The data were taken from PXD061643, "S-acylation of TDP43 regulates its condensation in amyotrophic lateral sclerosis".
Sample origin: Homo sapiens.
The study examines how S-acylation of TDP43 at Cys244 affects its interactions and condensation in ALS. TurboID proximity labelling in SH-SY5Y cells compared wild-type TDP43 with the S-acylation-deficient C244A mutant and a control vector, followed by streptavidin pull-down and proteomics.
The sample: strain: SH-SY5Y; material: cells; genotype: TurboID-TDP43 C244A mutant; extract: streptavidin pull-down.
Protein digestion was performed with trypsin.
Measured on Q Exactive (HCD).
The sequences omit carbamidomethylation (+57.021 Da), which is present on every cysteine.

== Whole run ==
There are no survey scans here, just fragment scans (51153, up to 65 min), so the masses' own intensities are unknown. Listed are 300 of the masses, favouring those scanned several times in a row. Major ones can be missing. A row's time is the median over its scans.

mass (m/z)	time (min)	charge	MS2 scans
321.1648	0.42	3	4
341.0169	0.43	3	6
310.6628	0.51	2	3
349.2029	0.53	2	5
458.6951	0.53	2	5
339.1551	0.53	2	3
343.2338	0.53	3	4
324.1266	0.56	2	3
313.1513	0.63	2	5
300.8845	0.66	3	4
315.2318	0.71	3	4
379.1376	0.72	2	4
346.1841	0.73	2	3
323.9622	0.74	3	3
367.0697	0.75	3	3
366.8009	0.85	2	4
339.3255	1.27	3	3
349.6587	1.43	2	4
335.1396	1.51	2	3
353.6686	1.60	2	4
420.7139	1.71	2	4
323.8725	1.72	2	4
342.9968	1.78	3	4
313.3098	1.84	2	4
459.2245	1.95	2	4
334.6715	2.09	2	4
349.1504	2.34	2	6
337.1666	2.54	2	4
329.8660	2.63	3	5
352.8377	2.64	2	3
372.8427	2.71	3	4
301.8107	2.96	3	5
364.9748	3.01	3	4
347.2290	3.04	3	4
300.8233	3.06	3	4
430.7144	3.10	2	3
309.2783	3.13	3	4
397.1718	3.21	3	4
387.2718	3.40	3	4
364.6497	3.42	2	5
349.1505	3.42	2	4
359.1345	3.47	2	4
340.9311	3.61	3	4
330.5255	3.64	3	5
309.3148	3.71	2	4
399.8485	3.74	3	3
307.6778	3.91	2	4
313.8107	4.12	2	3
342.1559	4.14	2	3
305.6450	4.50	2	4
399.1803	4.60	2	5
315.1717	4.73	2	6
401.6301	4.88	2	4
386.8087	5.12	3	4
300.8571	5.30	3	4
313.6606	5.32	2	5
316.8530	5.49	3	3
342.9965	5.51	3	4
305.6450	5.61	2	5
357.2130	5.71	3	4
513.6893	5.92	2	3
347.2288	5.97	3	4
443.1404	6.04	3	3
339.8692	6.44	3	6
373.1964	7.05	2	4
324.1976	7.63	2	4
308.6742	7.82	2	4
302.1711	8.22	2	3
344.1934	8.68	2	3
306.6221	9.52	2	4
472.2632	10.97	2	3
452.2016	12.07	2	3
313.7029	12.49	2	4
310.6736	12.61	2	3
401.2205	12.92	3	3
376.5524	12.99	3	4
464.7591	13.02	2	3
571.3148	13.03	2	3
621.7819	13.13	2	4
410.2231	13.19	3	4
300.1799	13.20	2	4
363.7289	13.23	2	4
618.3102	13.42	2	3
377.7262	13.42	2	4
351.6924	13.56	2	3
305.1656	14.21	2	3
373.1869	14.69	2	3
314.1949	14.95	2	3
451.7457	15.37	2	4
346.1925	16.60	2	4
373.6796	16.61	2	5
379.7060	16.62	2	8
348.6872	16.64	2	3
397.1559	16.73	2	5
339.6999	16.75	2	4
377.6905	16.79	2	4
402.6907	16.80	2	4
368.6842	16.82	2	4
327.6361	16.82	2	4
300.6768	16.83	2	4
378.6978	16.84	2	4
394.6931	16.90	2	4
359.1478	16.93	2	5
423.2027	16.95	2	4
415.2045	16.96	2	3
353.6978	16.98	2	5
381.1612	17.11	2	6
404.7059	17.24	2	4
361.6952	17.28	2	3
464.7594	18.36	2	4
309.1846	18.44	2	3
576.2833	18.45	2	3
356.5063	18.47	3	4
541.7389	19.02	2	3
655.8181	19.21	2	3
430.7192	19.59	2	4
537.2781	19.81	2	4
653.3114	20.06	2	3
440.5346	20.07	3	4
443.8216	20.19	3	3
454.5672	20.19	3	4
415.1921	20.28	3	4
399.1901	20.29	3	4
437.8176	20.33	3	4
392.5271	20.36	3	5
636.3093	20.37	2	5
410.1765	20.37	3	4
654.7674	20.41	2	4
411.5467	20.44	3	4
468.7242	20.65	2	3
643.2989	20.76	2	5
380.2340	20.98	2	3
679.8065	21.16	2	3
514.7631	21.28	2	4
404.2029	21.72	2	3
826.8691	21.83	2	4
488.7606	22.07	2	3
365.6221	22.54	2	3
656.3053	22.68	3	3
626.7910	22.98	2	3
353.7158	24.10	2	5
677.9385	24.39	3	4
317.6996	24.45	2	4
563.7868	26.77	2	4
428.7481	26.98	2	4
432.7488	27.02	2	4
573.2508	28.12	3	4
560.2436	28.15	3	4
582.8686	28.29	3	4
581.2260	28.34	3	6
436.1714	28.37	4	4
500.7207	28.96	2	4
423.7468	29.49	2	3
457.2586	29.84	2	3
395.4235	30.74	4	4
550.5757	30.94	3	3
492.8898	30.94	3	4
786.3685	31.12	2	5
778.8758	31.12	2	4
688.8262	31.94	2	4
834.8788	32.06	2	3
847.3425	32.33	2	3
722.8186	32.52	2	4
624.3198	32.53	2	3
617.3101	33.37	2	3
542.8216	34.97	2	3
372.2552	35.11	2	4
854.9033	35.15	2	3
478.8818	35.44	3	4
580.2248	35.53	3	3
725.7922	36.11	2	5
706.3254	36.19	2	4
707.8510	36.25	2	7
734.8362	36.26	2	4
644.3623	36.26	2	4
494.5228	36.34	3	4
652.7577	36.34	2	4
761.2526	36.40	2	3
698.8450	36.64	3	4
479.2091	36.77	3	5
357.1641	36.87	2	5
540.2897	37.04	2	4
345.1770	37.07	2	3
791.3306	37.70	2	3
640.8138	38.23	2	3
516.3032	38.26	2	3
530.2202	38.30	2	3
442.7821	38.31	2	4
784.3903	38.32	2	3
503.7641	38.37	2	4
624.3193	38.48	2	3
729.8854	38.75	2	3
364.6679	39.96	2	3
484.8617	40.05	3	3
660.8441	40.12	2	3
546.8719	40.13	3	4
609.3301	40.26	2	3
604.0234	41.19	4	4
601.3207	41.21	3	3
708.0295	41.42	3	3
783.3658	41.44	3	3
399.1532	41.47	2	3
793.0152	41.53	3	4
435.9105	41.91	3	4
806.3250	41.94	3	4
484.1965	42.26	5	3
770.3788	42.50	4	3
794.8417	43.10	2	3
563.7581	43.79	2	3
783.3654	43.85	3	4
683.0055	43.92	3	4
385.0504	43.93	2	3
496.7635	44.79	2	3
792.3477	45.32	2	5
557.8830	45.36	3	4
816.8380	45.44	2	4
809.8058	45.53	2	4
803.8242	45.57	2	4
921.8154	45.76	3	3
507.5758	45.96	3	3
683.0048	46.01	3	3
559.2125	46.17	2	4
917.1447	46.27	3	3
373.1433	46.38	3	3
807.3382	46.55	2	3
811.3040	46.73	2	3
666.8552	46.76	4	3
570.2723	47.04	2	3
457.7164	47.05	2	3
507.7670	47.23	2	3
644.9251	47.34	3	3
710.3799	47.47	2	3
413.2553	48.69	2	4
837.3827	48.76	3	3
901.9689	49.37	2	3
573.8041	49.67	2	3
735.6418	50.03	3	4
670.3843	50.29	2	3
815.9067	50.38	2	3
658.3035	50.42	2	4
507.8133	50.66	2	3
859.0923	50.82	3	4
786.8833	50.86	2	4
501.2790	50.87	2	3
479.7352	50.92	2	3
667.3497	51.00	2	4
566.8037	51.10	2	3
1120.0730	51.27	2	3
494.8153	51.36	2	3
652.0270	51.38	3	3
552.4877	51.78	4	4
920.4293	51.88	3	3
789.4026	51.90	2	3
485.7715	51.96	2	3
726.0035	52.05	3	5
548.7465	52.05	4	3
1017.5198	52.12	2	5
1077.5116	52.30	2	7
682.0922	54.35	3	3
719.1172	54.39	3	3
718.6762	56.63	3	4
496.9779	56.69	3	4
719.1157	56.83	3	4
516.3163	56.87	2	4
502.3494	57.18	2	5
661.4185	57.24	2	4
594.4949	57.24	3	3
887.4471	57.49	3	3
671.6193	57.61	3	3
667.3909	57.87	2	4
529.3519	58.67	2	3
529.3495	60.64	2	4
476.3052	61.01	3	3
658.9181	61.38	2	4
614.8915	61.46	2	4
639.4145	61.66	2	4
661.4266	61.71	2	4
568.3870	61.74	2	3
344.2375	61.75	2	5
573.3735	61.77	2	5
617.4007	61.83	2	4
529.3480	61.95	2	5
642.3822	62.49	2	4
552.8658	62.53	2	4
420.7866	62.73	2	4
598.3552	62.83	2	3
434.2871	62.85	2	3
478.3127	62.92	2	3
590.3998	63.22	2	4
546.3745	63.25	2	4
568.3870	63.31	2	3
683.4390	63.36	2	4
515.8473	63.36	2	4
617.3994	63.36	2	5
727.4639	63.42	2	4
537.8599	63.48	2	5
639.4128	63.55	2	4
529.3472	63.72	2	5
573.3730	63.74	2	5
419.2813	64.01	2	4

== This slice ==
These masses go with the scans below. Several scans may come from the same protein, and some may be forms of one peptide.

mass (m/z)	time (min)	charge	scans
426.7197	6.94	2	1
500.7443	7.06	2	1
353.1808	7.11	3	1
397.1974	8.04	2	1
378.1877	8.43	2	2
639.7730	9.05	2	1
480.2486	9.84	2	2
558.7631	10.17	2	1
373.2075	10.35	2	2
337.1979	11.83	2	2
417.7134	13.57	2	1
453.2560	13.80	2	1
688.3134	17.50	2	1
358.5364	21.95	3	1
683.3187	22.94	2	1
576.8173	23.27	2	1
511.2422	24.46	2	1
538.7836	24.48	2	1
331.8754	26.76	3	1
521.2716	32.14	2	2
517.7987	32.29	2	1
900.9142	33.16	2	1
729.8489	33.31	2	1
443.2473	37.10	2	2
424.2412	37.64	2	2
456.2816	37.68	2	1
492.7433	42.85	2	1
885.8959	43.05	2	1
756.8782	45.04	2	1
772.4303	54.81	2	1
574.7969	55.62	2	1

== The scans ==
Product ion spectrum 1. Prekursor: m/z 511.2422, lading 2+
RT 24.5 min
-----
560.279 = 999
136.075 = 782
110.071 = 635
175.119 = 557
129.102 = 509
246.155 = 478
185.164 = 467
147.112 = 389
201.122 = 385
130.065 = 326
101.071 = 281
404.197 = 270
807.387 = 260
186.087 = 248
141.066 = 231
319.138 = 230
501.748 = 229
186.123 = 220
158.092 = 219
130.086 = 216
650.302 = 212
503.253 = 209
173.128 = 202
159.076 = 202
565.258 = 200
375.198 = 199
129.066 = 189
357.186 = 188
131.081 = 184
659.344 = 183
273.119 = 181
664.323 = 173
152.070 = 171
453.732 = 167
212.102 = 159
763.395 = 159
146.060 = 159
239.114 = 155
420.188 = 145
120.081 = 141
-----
Matched peaks: 319.138 is y2 +HY, 420.188 is y3 +T, 650.302 is y5 +MV, 159.076 is b2 +GT, 273.119 is b3 +N, 141.066 is b2-H2O, 131.081 is a2, 110.071 is imm H, 136.075 is imm Y
Putative IDs:
1. GTNVMVTHY, probability 70%
2. none of these, probability 30%

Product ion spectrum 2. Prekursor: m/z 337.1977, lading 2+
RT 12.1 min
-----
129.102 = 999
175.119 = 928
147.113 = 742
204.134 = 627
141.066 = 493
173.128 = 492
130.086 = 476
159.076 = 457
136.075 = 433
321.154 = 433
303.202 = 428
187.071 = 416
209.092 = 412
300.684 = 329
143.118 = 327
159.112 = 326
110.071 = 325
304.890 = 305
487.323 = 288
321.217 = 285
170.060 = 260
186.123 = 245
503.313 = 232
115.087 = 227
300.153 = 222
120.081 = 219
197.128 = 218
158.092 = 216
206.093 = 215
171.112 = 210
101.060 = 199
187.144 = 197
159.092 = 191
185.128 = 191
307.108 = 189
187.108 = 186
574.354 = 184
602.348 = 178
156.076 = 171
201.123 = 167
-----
Matched peaks: 147.113 is y1 +K, 204.134 is y2 +G, 303.202 is y3 +V, 487.323 is y5 +AL, 602.348 is y6 +D, 187.071 is b2 +AD, 129.102 is y1-H2O, 130.086 is y1-NH3, 186.123 is y2-H2O, 187.108 is y2-NH3, 159.076 is a2, 300.153 is int DAL
Putative IDs:
1. ADALVGK, probability 99%

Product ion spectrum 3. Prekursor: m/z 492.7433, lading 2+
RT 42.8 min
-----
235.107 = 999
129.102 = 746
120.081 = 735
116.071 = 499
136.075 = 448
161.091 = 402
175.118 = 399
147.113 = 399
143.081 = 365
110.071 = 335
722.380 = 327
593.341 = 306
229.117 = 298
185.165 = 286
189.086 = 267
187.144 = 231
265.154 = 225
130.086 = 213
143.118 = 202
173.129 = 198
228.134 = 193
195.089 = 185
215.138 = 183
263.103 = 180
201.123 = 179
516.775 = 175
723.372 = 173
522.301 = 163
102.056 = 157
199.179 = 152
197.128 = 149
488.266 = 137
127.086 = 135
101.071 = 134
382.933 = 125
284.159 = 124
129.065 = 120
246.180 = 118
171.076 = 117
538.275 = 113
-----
Matched peaks: 175.118 is y1 +R, 522.301 is y4 +SFI, 593.341 is y5 +A, 722.380 is y6 +E, 263.103 is b2 +DF, 235.107 is a2, 102.056 is imm E, 120.081 is imm F
Putative IDs:
1. DFEASFIR, probability 98%

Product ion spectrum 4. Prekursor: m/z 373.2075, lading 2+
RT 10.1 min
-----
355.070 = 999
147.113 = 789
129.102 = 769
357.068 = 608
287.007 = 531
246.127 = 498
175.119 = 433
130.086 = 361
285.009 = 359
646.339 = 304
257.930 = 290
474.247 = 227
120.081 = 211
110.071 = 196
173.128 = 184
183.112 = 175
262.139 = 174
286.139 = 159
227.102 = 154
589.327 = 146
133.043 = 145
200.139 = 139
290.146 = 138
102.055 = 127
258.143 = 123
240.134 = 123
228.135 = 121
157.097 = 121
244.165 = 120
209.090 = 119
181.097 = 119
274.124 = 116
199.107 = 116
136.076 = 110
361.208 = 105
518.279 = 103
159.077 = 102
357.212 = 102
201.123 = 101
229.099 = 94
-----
Matched peaks: 147.113 is y1 +K, 262.139 is y2 +D, 361.208 is y3 +V, 646.339 is y6 +GEV, 157.097 is b2 +VG, 286.139 is b3 +E, 130.086 is y1-NH3, 129.102 is a2, 258.143 is a3, 102.055 is imm E
Putative IDs:
1. VGEVVDK, probability 99%

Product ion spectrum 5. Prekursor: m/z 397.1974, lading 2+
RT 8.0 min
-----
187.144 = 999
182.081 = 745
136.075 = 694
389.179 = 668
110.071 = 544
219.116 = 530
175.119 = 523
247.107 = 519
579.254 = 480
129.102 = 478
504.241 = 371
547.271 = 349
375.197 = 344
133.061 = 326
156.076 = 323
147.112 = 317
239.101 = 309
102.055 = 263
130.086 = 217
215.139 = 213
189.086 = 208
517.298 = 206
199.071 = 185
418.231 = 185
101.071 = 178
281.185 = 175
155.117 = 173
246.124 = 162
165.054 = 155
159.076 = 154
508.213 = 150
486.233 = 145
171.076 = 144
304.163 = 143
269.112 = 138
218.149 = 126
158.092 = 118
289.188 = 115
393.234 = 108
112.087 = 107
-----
Matched peaks: 147.112 is y1 +K, 508.213 is y5, 579.254 is y6 +A, 215.139 is b2 +TL, 129.102 is y1-H2O, 130.086 is y1-NH3, 187.144 is a2
Putative IDs:
1. TLAGSCGK, probability 90%

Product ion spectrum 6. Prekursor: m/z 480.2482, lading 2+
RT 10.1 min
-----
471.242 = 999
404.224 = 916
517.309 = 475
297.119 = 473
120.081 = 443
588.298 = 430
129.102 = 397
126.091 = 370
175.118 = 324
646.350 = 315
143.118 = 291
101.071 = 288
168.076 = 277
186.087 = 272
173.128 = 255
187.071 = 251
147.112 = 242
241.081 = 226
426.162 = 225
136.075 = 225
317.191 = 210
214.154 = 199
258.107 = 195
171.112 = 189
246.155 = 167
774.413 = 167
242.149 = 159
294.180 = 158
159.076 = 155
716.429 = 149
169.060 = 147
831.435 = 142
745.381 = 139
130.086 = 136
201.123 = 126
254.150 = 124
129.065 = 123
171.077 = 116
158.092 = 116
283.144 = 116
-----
Matched peaks: 175.118 is y1 +R, 246.155 is y2 +A, 317.191 is y3 +A, 404.224 is y4 +S, 517.309 is y5 +L, 646.350 is y6 +E, 774.413 is y7 +Q, 831.435 is y8 +G, 186.087 is b2 +QG, 168.076 is b2-H2O, 169.060 is b2-NH3, 297.119 is b3-NH3, 426.162 is b4-NH3, 101.071 is a1, 158.092 is a2, 471.242 is precursor-H2O(2+), 159.076 is int SA, 173.128 is int LS-CO, 201.123 is int LS, 258.107 is int QE
Putative IDs:
1. QGQELSAAR, probability 99%

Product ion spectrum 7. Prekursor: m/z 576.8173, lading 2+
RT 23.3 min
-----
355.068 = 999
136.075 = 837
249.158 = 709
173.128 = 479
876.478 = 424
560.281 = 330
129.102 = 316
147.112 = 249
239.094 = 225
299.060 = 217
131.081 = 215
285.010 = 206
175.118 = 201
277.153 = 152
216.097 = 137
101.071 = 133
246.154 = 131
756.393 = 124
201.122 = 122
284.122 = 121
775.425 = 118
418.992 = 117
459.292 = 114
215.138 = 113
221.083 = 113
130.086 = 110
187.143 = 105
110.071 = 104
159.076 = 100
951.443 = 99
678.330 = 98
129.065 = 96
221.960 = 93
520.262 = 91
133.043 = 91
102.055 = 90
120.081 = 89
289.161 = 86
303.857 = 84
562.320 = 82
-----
Matched peaks: 147.112 is y1 +K, 562.320 is y5, 775.425 is y7 +NV, 876.478 is y8 +T, 277.153 is b2 +YL, 129.102 is y1-H2O, 130.086 is y1-NH3, 249.158 is a2, 136.075 is imm Y
Putative IDs:
1. YLTNVNTTVK, probability 80%
2. none of these, probability 20%

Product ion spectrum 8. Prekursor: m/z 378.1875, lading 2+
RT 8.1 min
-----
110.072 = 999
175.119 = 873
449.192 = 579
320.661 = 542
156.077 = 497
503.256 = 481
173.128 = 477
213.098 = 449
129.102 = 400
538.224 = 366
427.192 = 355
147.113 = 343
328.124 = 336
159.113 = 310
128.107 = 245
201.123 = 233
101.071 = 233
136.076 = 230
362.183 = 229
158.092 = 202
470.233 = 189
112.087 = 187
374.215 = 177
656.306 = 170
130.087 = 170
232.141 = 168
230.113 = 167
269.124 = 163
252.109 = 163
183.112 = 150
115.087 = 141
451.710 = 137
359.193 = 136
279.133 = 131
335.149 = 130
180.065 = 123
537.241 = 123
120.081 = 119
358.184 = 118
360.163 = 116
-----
Matched peaks: 156.077 is y1 +H, 213.098 is y2 +G, 328.124 is y3 +D, 427.192 is y4 +V, 656.306 is y6 +TQ, 201.123 is b2 +VT, 537.241 is y5-H2O, 538.224 is y5-NH3, 269.124 is y5-H2O(2+), 183.112 is b2-H2O, 173.128 is a2, 101.071 is imm Q, 110.072 is imm H
Putative IDs:
1. VTQVDGH, probability 99%

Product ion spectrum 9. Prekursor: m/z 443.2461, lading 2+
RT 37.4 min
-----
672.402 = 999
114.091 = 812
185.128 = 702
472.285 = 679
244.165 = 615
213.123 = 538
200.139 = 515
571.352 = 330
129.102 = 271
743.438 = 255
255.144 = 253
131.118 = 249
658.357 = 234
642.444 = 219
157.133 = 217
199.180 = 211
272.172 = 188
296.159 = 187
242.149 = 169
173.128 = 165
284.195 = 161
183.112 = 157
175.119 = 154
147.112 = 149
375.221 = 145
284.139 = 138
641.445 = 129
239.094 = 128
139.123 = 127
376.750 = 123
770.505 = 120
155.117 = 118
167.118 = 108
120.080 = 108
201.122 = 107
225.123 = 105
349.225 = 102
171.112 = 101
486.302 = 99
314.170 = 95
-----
Matched peaks: 147.112 is y1 +K, 375.221 is y3 +VE, 658.357 is y5 +PW, 129.102 is y1-H2O, 200.139 is a2
Putative IDs:
1. INPWVEK, probability 65%
2. GLDNKNPK, probability 10%
3. none of these, probability 25%
More than one sequence is compatible with the scan.

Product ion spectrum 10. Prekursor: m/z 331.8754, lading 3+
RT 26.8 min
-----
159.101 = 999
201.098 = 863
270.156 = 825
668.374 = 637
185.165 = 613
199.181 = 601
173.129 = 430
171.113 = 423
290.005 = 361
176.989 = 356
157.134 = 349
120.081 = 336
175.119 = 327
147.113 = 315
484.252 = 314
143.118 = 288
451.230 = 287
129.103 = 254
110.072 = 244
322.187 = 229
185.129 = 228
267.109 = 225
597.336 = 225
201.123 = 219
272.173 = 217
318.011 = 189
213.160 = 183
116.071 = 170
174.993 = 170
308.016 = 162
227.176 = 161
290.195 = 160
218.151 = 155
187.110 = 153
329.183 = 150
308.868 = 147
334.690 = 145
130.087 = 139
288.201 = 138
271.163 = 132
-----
Matched peaks: 147.113 is y1 +K, 218.151 is y2 +A, 484.252 is y4 +HE, 597.336 is y5 +L, 668.374 is y6 +A, 334.690 is y6(2+), 213.160 is b2 +VL, 129.103 is y1-H2O, 130.087 is y1-NH3, 201.123 is y2-NH3, 329.183 is y3-H2O, 185.165 is a2, 322.187 is int ALH, 451.230 is int ALHE, 110.072 is imm H
Putative IDs:
1. VLIALHEAK, probability 99%

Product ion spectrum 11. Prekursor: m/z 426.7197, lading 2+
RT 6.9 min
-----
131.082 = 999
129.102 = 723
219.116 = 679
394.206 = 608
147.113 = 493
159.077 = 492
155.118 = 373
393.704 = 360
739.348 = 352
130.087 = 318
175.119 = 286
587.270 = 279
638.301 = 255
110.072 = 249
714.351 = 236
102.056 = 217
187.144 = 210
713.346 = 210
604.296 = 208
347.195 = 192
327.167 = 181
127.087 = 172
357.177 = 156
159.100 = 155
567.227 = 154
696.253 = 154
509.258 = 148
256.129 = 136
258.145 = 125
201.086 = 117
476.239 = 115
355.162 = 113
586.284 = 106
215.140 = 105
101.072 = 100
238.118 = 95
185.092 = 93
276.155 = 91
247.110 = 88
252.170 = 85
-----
Matched peaks: 147.113 is y1 +K, 509.258 is y5, 638.301 is y6 +E, 739.348 is y7 +T, 215.140 is b2 +IT, 129.102 is y1-H2O, 130.087 is y1-NH3, 587.270 is b6-H2O, 187.144 is a2, 102.056 is imm E
Putative IDs:
1. ITESSSTK, probability 99%

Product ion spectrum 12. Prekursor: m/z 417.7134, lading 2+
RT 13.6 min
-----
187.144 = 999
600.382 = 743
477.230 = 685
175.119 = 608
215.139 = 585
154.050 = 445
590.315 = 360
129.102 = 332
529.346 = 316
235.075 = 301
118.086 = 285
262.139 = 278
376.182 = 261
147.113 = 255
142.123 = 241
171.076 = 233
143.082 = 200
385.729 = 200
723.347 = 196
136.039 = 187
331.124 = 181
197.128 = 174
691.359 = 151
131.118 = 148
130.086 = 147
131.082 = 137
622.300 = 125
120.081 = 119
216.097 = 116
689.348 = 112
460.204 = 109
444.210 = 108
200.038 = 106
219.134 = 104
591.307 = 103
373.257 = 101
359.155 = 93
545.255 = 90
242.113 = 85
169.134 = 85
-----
Matched peaks: 147.113 is y1 +K, 262.139 is y2 +D, 591.307 is y5 +SEL, 460.204 is b4, 129.102 is y1-H2O, 130.086 is y1-NH3
Putative IDs:
1. KDSELDK, probability 90%

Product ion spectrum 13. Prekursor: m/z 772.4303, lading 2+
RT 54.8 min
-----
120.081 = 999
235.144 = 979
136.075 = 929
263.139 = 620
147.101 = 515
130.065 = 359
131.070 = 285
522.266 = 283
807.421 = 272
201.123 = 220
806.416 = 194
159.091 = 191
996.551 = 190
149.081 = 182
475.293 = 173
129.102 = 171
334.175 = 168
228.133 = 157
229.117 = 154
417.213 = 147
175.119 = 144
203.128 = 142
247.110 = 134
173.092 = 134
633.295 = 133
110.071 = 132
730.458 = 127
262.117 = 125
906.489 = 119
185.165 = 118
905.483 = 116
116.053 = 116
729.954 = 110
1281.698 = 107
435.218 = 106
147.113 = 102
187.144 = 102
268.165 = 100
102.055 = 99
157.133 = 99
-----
Matched peaks: 475.293 is y4, 996.551 is y9, 1281.698 is y12 +ATL, 263.139 is b2 +YV, 334.175 is b3 +A, 435.218 is b4 +T, 417.213 is b4-H2O, 235.144 is a2, 173.092 is int AT, 201.123 is int VE-CO, 229.117 is int VE, 102.055 is imm E, 110.071 is imm H, 120.081 is imm F, 136.075 is imm Y
Putative IDs:
1. YVATLGVEVHPLVF, probability 70%
2. none of these, probability 30%

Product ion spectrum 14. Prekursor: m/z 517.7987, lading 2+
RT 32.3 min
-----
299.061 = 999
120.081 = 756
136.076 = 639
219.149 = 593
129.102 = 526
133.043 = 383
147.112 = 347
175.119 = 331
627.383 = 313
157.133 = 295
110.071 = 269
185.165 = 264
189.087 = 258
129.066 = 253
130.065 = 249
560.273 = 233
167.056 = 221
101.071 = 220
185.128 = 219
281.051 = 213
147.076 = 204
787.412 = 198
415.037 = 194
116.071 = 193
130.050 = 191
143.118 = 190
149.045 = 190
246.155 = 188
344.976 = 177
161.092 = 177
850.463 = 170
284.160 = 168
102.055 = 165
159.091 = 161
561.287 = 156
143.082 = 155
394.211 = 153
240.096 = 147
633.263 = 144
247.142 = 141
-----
Matched peaks: 147.112 is y1 +K, 850.463 is y7, 185.128 is b2 +LA, 129.102 is y1-H2O, 157.133 is a2, 102.055 is imm E, 120.081 is imm F
Putative IDs:
1. LAFNSLLEK, probability 50%
2. LAYQVLAEK, probability 10%
3. none of these, probability 40%
More than one sequence is compatible with the scan.

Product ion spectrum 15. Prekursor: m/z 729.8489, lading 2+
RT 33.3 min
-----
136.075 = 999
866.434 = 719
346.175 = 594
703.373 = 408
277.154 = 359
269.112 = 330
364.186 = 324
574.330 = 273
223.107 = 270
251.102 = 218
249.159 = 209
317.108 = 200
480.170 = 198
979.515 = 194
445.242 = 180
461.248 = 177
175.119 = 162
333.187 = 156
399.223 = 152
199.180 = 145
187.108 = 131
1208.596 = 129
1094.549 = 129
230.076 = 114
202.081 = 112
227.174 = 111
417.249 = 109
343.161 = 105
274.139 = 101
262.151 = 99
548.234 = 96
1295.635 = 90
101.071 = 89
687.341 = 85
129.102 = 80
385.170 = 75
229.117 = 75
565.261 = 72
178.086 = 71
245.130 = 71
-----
Matched peaks: 175.119 is y1 +R, 262.151 is y2 +S, 333.187 is y3 +A, 461.248 is y4 +Q, 574.330 is y5 +L, 703.373 is y6 +E, 866.434 is y7 +Y, 979.515 is y8 +L, 1094.549 is y9 +D, 1208.596 is y10 +N, 1295.635 is y11 +S, 251.102 is b2 +YS, 480.170 is b4 +ND, 223.107 is a2, 202.081 is int SN, 229.117 is int DL, 230.076 is int ND, 249.159 is int LY-CO, 277.154 is int LY, 317.108 is int SND, 343.161 is int NDL, 101.071 is imm Q, 136.075 is imm Y
Putative IDs:
1. YSNDLYELQASR, probability 99%

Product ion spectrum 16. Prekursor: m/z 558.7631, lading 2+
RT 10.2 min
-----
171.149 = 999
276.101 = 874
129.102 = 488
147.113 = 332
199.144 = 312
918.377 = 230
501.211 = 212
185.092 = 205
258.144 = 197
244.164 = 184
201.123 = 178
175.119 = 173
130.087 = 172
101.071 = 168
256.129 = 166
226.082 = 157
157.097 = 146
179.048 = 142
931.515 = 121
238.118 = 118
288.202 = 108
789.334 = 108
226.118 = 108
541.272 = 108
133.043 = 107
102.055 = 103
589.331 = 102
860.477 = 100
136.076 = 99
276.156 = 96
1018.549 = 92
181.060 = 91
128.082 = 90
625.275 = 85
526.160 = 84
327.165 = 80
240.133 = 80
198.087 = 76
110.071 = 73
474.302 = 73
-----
Matched peaks: 179.048 is y1 +C, 276.101 is y2 +P, 501.211 is y4 +PQ, 789.334 is y6 +CK, 918.377 is y7 +E, 199.144 is b2 +VV, 171.149 is a2, 101.071 is imm Q, 102.055 is imm E, 133.043 is imm C(cam)
Putative IDs:
1. VVECKPQPC, probability 99%

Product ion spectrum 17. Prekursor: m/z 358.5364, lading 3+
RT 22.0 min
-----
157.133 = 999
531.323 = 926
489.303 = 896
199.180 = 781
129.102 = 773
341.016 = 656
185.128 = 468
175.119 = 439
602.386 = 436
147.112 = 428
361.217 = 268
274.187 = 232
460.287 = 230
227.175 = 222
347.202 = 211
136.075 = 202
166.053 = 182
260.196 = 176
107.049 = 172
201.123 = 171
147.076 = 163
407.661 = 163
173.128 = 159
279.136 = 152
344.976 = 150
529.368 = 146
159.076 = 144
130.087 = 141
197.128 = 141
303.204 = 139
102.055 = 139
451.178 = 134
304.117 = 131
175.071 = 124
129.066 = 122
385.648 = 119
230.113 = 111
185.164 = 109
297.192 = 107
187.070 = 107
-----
Matched peaks: 175.119 is y1 +R, 274.187 is y2 +V, 361.217 is y3 +S, 102.055 is imm E
Putative IDs:
1. KEDINLSVR, probability 90%

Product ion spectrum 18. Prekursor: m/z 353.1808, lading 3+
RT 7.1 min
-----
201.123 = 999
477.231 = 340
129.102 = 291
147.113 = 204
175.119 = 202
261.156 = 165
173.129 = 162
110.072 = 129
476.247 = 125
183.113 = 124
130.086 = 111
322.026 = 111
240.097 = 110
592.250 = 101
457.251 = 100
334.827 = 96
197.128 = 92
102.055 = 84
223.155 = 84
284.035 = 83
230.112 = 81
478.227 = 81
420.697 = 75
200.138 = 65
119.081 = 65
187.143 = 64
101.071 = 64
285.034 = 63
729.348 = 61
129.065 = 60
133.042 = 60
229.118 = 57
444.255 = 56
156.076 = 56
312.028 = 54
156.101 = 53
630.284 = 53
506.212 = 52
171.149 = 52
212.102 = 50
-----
Against scan 8, this peptide measures about 302.16 Da heavier. Shared peaks include that scan's b2. Moved by the same mass: that scan's y3 to 630.284 (y6 here), y4 to 729.348 (y7 here).
Matched peaks: 147.113 is y1 +K, 630.284 is y6, 729.348 is y7 +V, 201.123 is b2 +VT, 129.102 is y1-H2O, 130.086 is y1-NH3, 420.697 is y8-NH3(2+), 183.113 is b2-H2O, 173.129 is a2, 101.071 is imm Q, 110.072 is imm H
Putative IDs:
1. VTQVDGHSSK, probability 90%

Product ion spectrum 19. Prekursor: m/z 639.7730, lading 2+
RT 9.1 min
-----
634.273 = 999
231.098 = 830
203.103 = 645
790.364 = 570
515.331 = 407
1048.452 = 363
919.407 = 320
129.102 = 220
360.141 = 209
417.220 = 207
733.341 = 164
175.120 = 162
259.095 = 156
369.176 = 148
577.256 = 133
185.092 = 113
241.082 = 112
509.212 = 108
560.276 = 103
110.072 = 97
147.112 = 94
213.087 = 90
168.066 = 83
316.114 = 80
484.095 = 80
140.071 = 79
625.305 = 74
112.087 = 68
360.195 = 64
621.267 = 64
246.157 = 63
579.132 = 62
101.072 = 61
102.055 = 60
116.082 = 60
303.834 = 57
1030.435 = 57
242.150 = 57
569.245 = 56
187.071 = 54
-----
Matched peaks: 175.120 is y1 +R, 360.195 is y4 +GAG, 417.220 is y5 +G, 577.256 is y6 +C, 634.273 is y7 +G, 733.341 is y8 +V, 790.364 is y9 +G, 919.407 is y10 +E, 1048.452 is y11 +E, 231.098 is b2 +TE, 360.141 is b3 +E, 1030.435 is y11-H2O, 213.087 is b2-H2O, 203.103 is a2, 187.071 is int EG, 241.082 is int EE-H2O, 259.095 is int EE, 316.114 is int EEG, 102.055 is imm E, 112.087 is imm R-NH3
Putative IDs:
1. TEEEGVGCGGAGR, probability 99%

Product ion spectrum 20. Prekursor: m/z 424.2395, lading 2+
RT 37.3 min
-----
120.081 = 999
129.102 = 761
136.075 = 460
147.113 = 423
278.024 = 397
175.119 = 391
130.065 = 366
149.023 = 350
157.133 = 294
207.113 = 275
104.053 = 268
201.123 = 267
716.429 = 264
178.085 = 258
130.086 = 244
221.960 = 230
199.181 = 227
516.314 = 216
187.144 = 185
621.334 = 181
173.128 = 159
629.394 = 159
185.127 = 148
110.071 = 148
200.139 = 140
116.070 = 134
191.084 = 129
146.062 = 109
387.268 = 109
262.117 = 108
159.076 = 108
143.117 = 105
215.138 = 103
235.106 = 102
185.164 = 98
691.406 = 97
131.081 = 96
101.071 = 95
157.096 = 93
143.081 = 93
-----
Matched peaks: 175.119 is y1 +R, 387.268 is y3 +VL, 516.314 is y4 +E, 629.394 is y5 +I, 716.429 is y6 +S, 191.084 is a2, 104.053 is imm M
Putative IDs:
1. MSIEVLR, probability 85%
2. MLSEVLR, probability 10%
More than one sequence is compatible with the scan.

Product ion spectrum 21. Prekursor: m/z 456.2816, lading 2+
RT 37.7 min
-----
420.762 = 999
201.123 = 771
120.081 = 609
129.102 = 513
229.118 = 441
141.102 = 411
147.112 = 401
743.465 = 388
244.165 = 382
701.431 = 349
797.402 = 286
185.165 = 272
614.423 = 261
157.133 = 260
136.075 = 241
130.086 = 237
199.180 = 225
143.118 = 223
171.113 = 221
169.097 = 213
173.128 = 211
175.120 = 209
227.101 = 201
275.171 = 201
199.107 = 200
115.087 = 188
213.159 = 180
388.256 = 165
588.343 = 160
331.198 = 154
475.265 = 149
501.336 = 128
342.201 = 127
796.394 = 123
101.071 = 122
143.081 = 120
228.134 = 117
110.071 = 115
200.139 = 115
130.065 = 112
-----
Matched peaks: 147.112 is y1 +K, 275.171 is y3 +GA, 388.256 is y4 +L, 501.336 is y5 +L, 614.423 is y6 +L, 743.465 is y7 +E, 420.762 is y8(2+) +P, 169.097 is b2 +AP, 129.102 is y1-H2O, 130.086 is y1-NH3, 200.139 is y2-H2O, 201.123 is y2-NH3, 141.102 is a2
Putative IDs:
1. APELLLGAK, probability 99%

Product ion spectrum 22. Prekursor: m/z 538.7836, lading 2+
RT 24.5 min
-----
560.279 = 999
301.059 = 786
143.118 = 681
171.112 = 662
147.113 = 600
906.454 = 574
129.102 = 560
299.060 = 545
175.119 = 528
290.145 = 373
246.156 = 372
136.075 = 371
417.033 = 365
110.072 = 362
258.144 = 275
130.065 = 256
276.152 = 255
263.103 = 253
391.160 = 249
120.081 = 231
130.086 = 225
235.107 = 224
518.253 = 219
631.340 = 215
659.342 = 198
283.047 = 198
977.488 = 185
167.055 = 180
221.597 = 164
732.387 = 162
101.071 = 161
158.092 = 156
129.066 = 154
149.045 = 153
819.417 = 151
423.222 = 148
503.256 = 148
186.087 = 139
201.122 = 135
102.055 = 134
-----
Matched peaks: 175.119 is y1 +R, 290.145 is y2 +D, 518.253 is y4 +LD, 631.340 is y5 +L, 732.387 is y6 +T, 819.417 is y7 +S, 906.454 is y8 +S, 977.488 is y9 +A, 171.112 is b2 +VA, 258.144 is b3 +S, 158.092 is y1-NH3, 143.118 is a2
Putative IDs:
1. VASSTLLDDR, probability 99%

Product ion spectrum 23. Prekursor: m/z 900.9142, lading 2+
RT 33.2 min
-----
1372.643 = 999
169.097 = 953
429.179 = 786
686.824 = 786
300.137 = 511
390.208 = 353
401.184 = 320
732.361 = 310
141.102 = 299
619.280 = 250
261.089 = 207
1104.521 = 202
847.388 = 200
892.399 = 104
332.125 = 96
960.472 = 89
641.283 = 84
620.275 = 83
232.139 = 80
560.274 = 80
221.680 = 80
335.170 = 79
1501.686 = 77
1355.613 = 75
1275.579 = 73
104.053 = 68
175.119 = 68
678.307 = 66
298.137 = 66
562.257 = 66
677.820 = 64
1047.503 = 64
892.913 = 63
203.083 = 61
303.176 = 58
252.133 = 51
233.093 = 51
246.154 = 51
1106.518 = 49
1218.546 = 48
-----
Matched peaks: 175.119 is y1 +R, 232.139 is y2 +G, 303.176 is y3 +A, 390.208 is y4 +S, 562.257 is y6 +GD, 619.280 is y7 +G, 732.361 is y8 +L, 847.388 is y9 +D, 960.472 is y10 +L, 1047.503 is y11 +S, 1104.521 is y12 +G, 1275.579 is y14 +GN, 1372.643 is y15 +P, 686.824 is y15(2+), 1501.686 is y16 +E, 169.097 is b2 +PA, 300.137 is b3 +M, 429.179 is b4 +E, 1355.613 is y15-NH3, 677.820 is y15-H2O(2+), 678.307 is y15-NH3(2+), 141.102 is a2, 401.184 is a4, 892.399 is precursor-NH3(2+), 203.083 is int AM, 233.093 is int ME-CO, 261.089 is int ME, 332.125 is int AME, 104.053 is imm M
Putative IDs:
1. PAMEPGNGSLDLGGDSAGR, probability 99%

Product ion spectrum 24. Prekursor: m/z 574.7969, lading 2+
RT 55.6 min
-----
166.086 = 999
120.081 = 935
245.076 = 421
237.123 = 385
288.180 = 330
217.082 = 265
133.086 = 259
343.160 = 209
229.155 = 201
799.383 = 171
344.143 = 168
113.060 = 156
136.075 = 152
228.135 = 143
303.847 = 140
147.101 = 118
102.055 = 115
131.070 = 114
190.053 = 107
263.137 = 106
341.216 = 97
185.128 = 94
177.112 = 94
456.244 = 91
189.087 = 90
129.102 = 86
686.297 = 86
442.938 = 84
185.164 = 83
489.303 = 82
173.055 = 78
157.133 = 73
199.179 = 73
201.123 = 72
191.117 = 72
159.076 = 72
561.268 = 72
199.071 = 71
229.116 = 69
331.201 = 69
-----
Matched peaks: 166.086 is y1 +F, 237.123 is y2 +A, 245.076 is b2 +DE, 344.143 is b3 +V, 686.297 is b6 +LDN, 799.383 is b7 +L, 217.082 is a2, 157.133 is int LA-CO, 185.128 is int LA, 201.123 is int EV-CO, 228.135 is int NL, 229.116 is int EV, 341.216 is int NLL, 343.160 is int LDN, 456.244 is int LDNL, 102.055 is imm E, 120.081 is imm F
Putative IDs:
1. DEVLDNLLAF, probability 99%

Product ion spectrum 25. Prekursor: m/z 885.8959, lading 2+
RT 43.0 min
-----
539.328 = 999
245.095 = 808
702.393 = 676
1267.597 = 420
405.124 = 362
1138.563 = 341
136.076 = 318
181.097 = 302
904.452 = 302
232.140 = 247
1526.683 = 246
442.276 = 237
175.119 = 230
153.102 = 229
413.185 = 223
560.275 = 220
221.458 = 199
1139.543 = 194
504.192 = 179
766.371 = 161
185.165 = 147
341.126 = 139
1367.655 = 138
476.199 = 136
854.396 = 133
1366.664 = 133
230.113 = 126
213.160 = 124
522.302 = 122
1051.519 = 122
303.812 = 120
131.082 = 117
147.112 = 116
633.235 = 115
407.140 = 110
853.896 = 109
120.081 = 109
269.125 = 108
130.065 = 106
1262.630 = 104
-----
Matched peaks: 175.119 is y1 +R, 232.140 is y2 +G, 442.276 is y4 +PL, 539.328 is y5 +P, 702.393 is y6 +Y, 904.452 is y8 +SD, 1051.519 is y9 +F, 1138.563 is y10 +S, 1267.597 is y11 +E, 1366.664 is y12 +V, 1526.683 is y13 +C, 245.095 is b2 +PM[+15.9949], 405.124 is b3 +C, 504.192 is b4 +V, 633.235 is b5 +E, 522.302 is y5-NH3, 181.097 is b2-CH4SO, 341.126 is b3-CH4SO, 476.199 is a4, 853.896 is precursor-CH4SO(2+), 407.140 is int M[+15.9949]CV, 120.081 is imm F, 136.076 is imm Y, 854.396 is precursor-CH4SO(2+)+i
Putative IDs:
1. PM[+15.9949]CVESFSDYPPLGR, probability 95%

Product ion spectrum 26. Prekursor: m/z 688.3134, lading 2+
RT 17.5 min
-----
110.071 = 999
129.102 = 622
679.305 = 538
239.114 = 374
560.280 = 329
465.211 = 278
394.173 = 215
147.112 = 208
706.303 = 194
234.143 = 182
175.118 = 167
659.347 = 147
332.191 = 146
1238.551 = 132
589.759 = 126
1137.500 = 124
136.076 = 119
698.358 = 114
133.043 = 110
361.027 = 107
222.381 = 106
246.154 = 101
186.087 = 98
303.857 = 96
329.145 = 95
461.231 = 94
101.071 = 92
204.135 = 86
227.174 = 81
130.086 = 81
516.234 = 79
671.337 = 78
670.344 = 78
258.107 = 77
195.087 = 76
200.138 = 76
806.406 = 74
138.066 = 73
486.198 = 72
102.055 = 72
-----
Matched peaks: 147.112 is y1 +K, 234.143 is y2 +S, 394.173 is y3 +C, 465.211 is y4 +A, 806.406 is y7 +VLE, 1137.500 is y10 +DTD, 1238.551 is y11 +T, 239.114 is b2 +HT, 129.102 is y1-H2O, 130.086 is y1-NH3, 679.305 is precursor-H2O(2+), 102.055 is imm E, 110.071 is imm H, 133.043 is imm C(cam)
Putative IDs:
1. HTDTDVLEACSK, probability 99%

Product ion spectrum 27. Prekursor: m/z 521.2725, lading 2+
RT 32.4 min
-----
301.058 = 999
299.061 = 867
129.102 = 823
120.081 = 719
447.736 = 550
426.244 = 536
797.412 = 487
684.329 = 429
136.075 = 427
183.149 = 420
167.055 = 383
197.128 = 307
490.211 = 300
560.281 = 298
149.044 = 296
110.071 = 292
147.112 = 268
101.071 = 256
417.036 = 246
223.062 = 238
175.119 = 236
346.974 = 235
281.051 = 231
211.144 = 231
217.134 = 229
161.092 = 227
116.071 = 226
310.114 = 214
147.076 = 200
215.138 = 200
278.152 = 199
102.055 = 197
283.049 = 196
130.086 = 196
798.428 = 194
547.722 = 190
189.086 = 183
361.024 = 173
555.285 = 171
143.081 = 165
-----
Matched peaks: 175.119 is y1 +R, 426.244 is y4 +PGP, 555.285 is y5 +E, 684.329 is y6 +E, 797.412 is y7 +L, 447.736 is y8(2+) +P, 217.134 is a2, 102.055 is imm E, 120.081 is imm F
Putative IDs:
1. FPLEEPGPR, probability 99%

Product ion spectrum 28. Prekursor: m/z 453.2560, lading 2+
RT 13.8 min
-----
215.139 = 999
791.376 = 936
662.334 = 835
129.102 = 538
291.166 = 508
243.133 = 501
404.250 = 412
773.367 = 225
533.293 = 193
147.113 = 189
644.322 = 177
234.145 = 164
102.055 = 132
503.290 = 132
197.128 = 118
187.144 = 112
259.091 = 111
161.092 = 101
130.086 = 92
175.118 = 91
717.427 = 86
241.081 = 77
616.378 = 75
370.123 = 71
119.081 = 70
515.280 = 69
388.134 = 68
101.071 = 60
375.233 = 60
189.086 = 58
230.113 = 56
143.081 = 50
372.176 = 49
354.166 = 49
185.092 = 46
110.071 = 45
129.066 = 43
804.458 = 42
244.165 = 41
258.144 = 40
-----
Matched peaks: 175.118 is y1 +R, 375.233 is y3 +TV, 503.290 is y4 +Q, 616.378 is y5 +L, 717.427 is y6 +T, 804.458 is y7 +S, 189.086 is b2 +TS, 161.092 is a2, 101.071 is imm Q
Putative IDs:
1. TSTLQTVR, probability 90%

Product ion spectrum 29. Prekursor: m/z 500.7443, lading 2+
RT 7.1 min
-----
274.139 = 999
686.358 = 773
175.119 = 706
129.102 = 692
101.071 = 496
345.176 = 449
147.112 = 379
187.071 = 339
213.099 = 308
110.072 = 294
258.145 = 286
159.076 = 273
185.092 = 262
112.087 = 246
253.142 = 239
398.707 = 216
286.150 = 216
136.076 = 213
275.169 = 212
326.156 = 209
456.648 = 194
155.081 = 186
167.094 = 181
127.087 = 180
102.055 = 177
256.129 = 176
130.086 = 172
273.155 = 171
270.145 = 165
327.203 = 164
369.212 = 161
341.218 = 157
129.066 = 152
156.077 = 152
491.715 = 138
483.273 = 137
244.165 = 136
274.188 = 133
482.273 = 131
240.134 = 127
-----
Matched peaks: 175.119 is y1 +R, 686.358 is y6, 187.071 is b2 +GE, 286.150 is y2-NH3, 398.707 is y7-H2O(2+), 159.076 is a2, 256.129 is int PTG, 101.071 is imm Q, 102.055 is imm E, 112.087 is imm R-NH3
Putative IDs:
1. GEQPTGQQR, probability 90%

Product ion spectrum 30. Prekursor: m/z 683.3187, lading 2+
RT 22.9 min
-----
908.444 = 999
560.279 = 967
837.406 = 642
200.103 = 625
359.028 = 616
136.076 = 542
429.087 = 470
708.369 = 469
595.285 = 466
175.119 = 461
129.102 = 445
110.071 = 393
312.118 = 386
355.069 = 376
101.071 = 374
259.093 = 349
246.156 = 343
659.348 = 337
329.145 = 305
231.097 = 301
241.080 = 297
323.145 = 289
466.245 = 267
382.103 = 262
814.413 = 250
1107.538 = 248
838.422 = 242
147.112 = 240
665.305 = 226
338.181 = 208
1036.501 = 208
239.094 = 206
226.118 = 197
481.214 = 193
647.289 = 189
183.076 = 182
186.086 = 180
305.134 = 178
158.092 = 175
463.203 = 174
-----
Matched peaks: 175.119 is y1 +R, 338.181 is y2 +Y, 466.245 is y3 +Q, 595.285 is y4 +E, 708.369 is y5 +I, 837.406 is y6 +E, 908.444 is y7 +A, 1036.501 is y8 +Q, 1107.538 is y9 +A, 259.093 is b2 +EE, 158.092 is y1-NH3, 241.080 is b2-H2O, 312.118 is b3-H2O, 231.097 is a2, 200.103 is int AQ, 329.145 is int EAQ, 101.071 is imm Q, 136.076 is imm Y
Putative IDs:
1. EEAQAEIEQYR, probability 99%

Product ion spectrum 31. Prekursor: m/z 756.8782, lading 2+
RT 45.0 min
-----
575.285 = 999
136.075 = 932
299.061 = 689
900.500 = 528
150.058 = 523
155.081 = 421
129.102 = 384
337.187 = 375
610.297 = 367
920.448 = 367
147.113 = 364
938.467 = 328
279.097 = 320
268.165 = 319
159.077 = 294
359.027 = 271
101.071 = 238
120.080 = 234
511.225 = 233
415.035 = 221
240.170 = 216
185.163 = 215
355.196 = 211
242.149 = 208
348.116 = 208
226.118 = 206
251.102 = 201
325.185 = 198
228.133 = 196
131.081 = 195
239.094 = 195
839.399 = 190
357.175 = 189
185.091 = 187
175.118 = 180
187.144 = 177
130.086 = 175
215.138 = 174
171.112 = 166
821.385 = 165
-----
Matched peaks: 150.058 is y1 +M, 575.285 is y6, 171.112 is b2 +AV, 228.133 is b3 +G, 839.399 is b12, 938.467 is b13 +V, 821.385 is b12-H2O, 920.448 is b13-H2O, 268.165 is int AVP, 325.185 is int GAVP, 355.196 is int VGTP
Putative IDs:
1. AVGTPGGGGGGAVPGISAM, probability 85%
2. none of these, probability 15%

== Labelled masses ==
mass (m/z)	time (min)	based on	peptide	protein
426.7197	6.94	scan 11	ITESSSTK	STAG2
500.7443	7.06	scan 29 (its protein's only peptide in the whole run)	GEQPTGQQR	PRCC (rests on one peptide)
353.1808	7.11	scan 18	VTQVDGHSSK	EEF1E1
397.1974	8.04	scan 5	TLAGSCGK	CHAF1A
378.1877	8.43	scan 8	VTQVDGH	EEF1E1
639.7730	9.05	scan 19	TEEEGVGCGGAGR	CHAF1A
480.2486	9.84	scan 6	QGQELSAAR	UBXN1
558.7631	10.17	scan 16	VVECKPQPC	RBM33
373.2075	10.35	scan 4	VGEVVDK	SAAL1
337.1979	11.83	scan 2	ADALVGK	C3 of Bos taurus, a contaminant
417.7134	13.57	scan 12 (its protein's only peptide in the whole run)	KDSELDK	PPM1B (rests on one peptide)
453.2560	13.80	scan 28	TSTLQTVR	NOPCHAP1
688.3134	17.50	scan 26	HTDTDVLEACSK	STAG2
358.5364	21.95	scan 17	KEDINLSVR	TRIP13
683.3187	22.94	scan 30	EEAQAEIEQYR	ATP6V1G1
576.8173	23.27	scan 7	YLTNVNTTVK (uncertain)	STAG2, if the peptide is right
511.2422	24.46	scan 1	GTNVMVTHY (uncertain)	HCFC1, if the peptide is right
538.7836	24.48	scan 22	VASSTLLDDR	USO1
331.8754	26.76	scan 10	VLIALHEAK	C3 of Bos taurus, a contaminant
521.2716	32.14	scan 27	FPLEEPGPR	PRRC2A
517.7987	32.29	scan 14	LAFNSLLEK (uncertain)	PRPF40A, if the peptide is right
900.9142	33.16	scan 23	PAMEPGNGSLDLGGDSAGR	HNRNPU
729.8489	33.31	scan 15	YSNDLYELQASR	HCFC1
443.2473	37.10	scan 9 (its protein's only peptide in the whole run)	INPWVEK (uncertain)	NPIPB15, if the peptide is right (rests on one peptide)
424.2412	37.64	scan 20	MSIEVLR	XPOT
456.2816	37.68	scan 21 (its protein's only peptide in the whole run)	APELLLGAK	CDK11A (or a close relative) (rests on one peptide)
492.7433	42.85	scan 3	DFEASFIR	RCL1
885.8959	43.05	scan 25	PM[+15.9949]CVESFSDYPPLGR	EEF1A1 (or a close relative)
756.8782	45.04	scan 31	AVGTPGGGGGGAVPGISAM	PRRC2A
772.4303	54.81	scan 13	YVATLGVEVHPLVF (uncertain)	RAN, if the peptide is right
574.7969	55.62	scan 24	DEVLDNLLAF	ATP6V1G1

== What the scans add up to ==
- Scans 2 and 10: 2 peptides of Complement C3 (C3, Q2UVX4, Bos taurus), a common contaminant. These scans cover residues 315-321 and 1146-1154 of its 1661 residues.
- Scans 5 and 19: 2 peptides of Chromatin assembly factor 1 subunit A (CHAF1A, Q13111). These scans cover residues 183-195 and 460-467 of its 956 residues.
- Scans 8 and 18: 2 peptides of Eukaryotic translation elongation factor 1 epsilon-1 (EEF1E1, O43324). These scans cover residues 79-88 of its 174 residues.
- Scans 11 and 26: 2 peptides of Cohesin subunit SA-2 (STAG2, Q8N3U4). These scans cover residues 623-634 and 748-755 of its 1231 residues. Scan 7 may belong here too.
- Scans 24 and 30: 2 peptides of V-type proton ATPase subunit G 1 (ATP6V1G1, O75348). These scans cover residues 38-48 and 93-102 of its 118 residues.
- Scans 27 and 31: 2 peptides of Protein PRRC2A (PRRC2A, P48634). These scans cover residues 854-862 and 1350-1368 of its 2157 residues.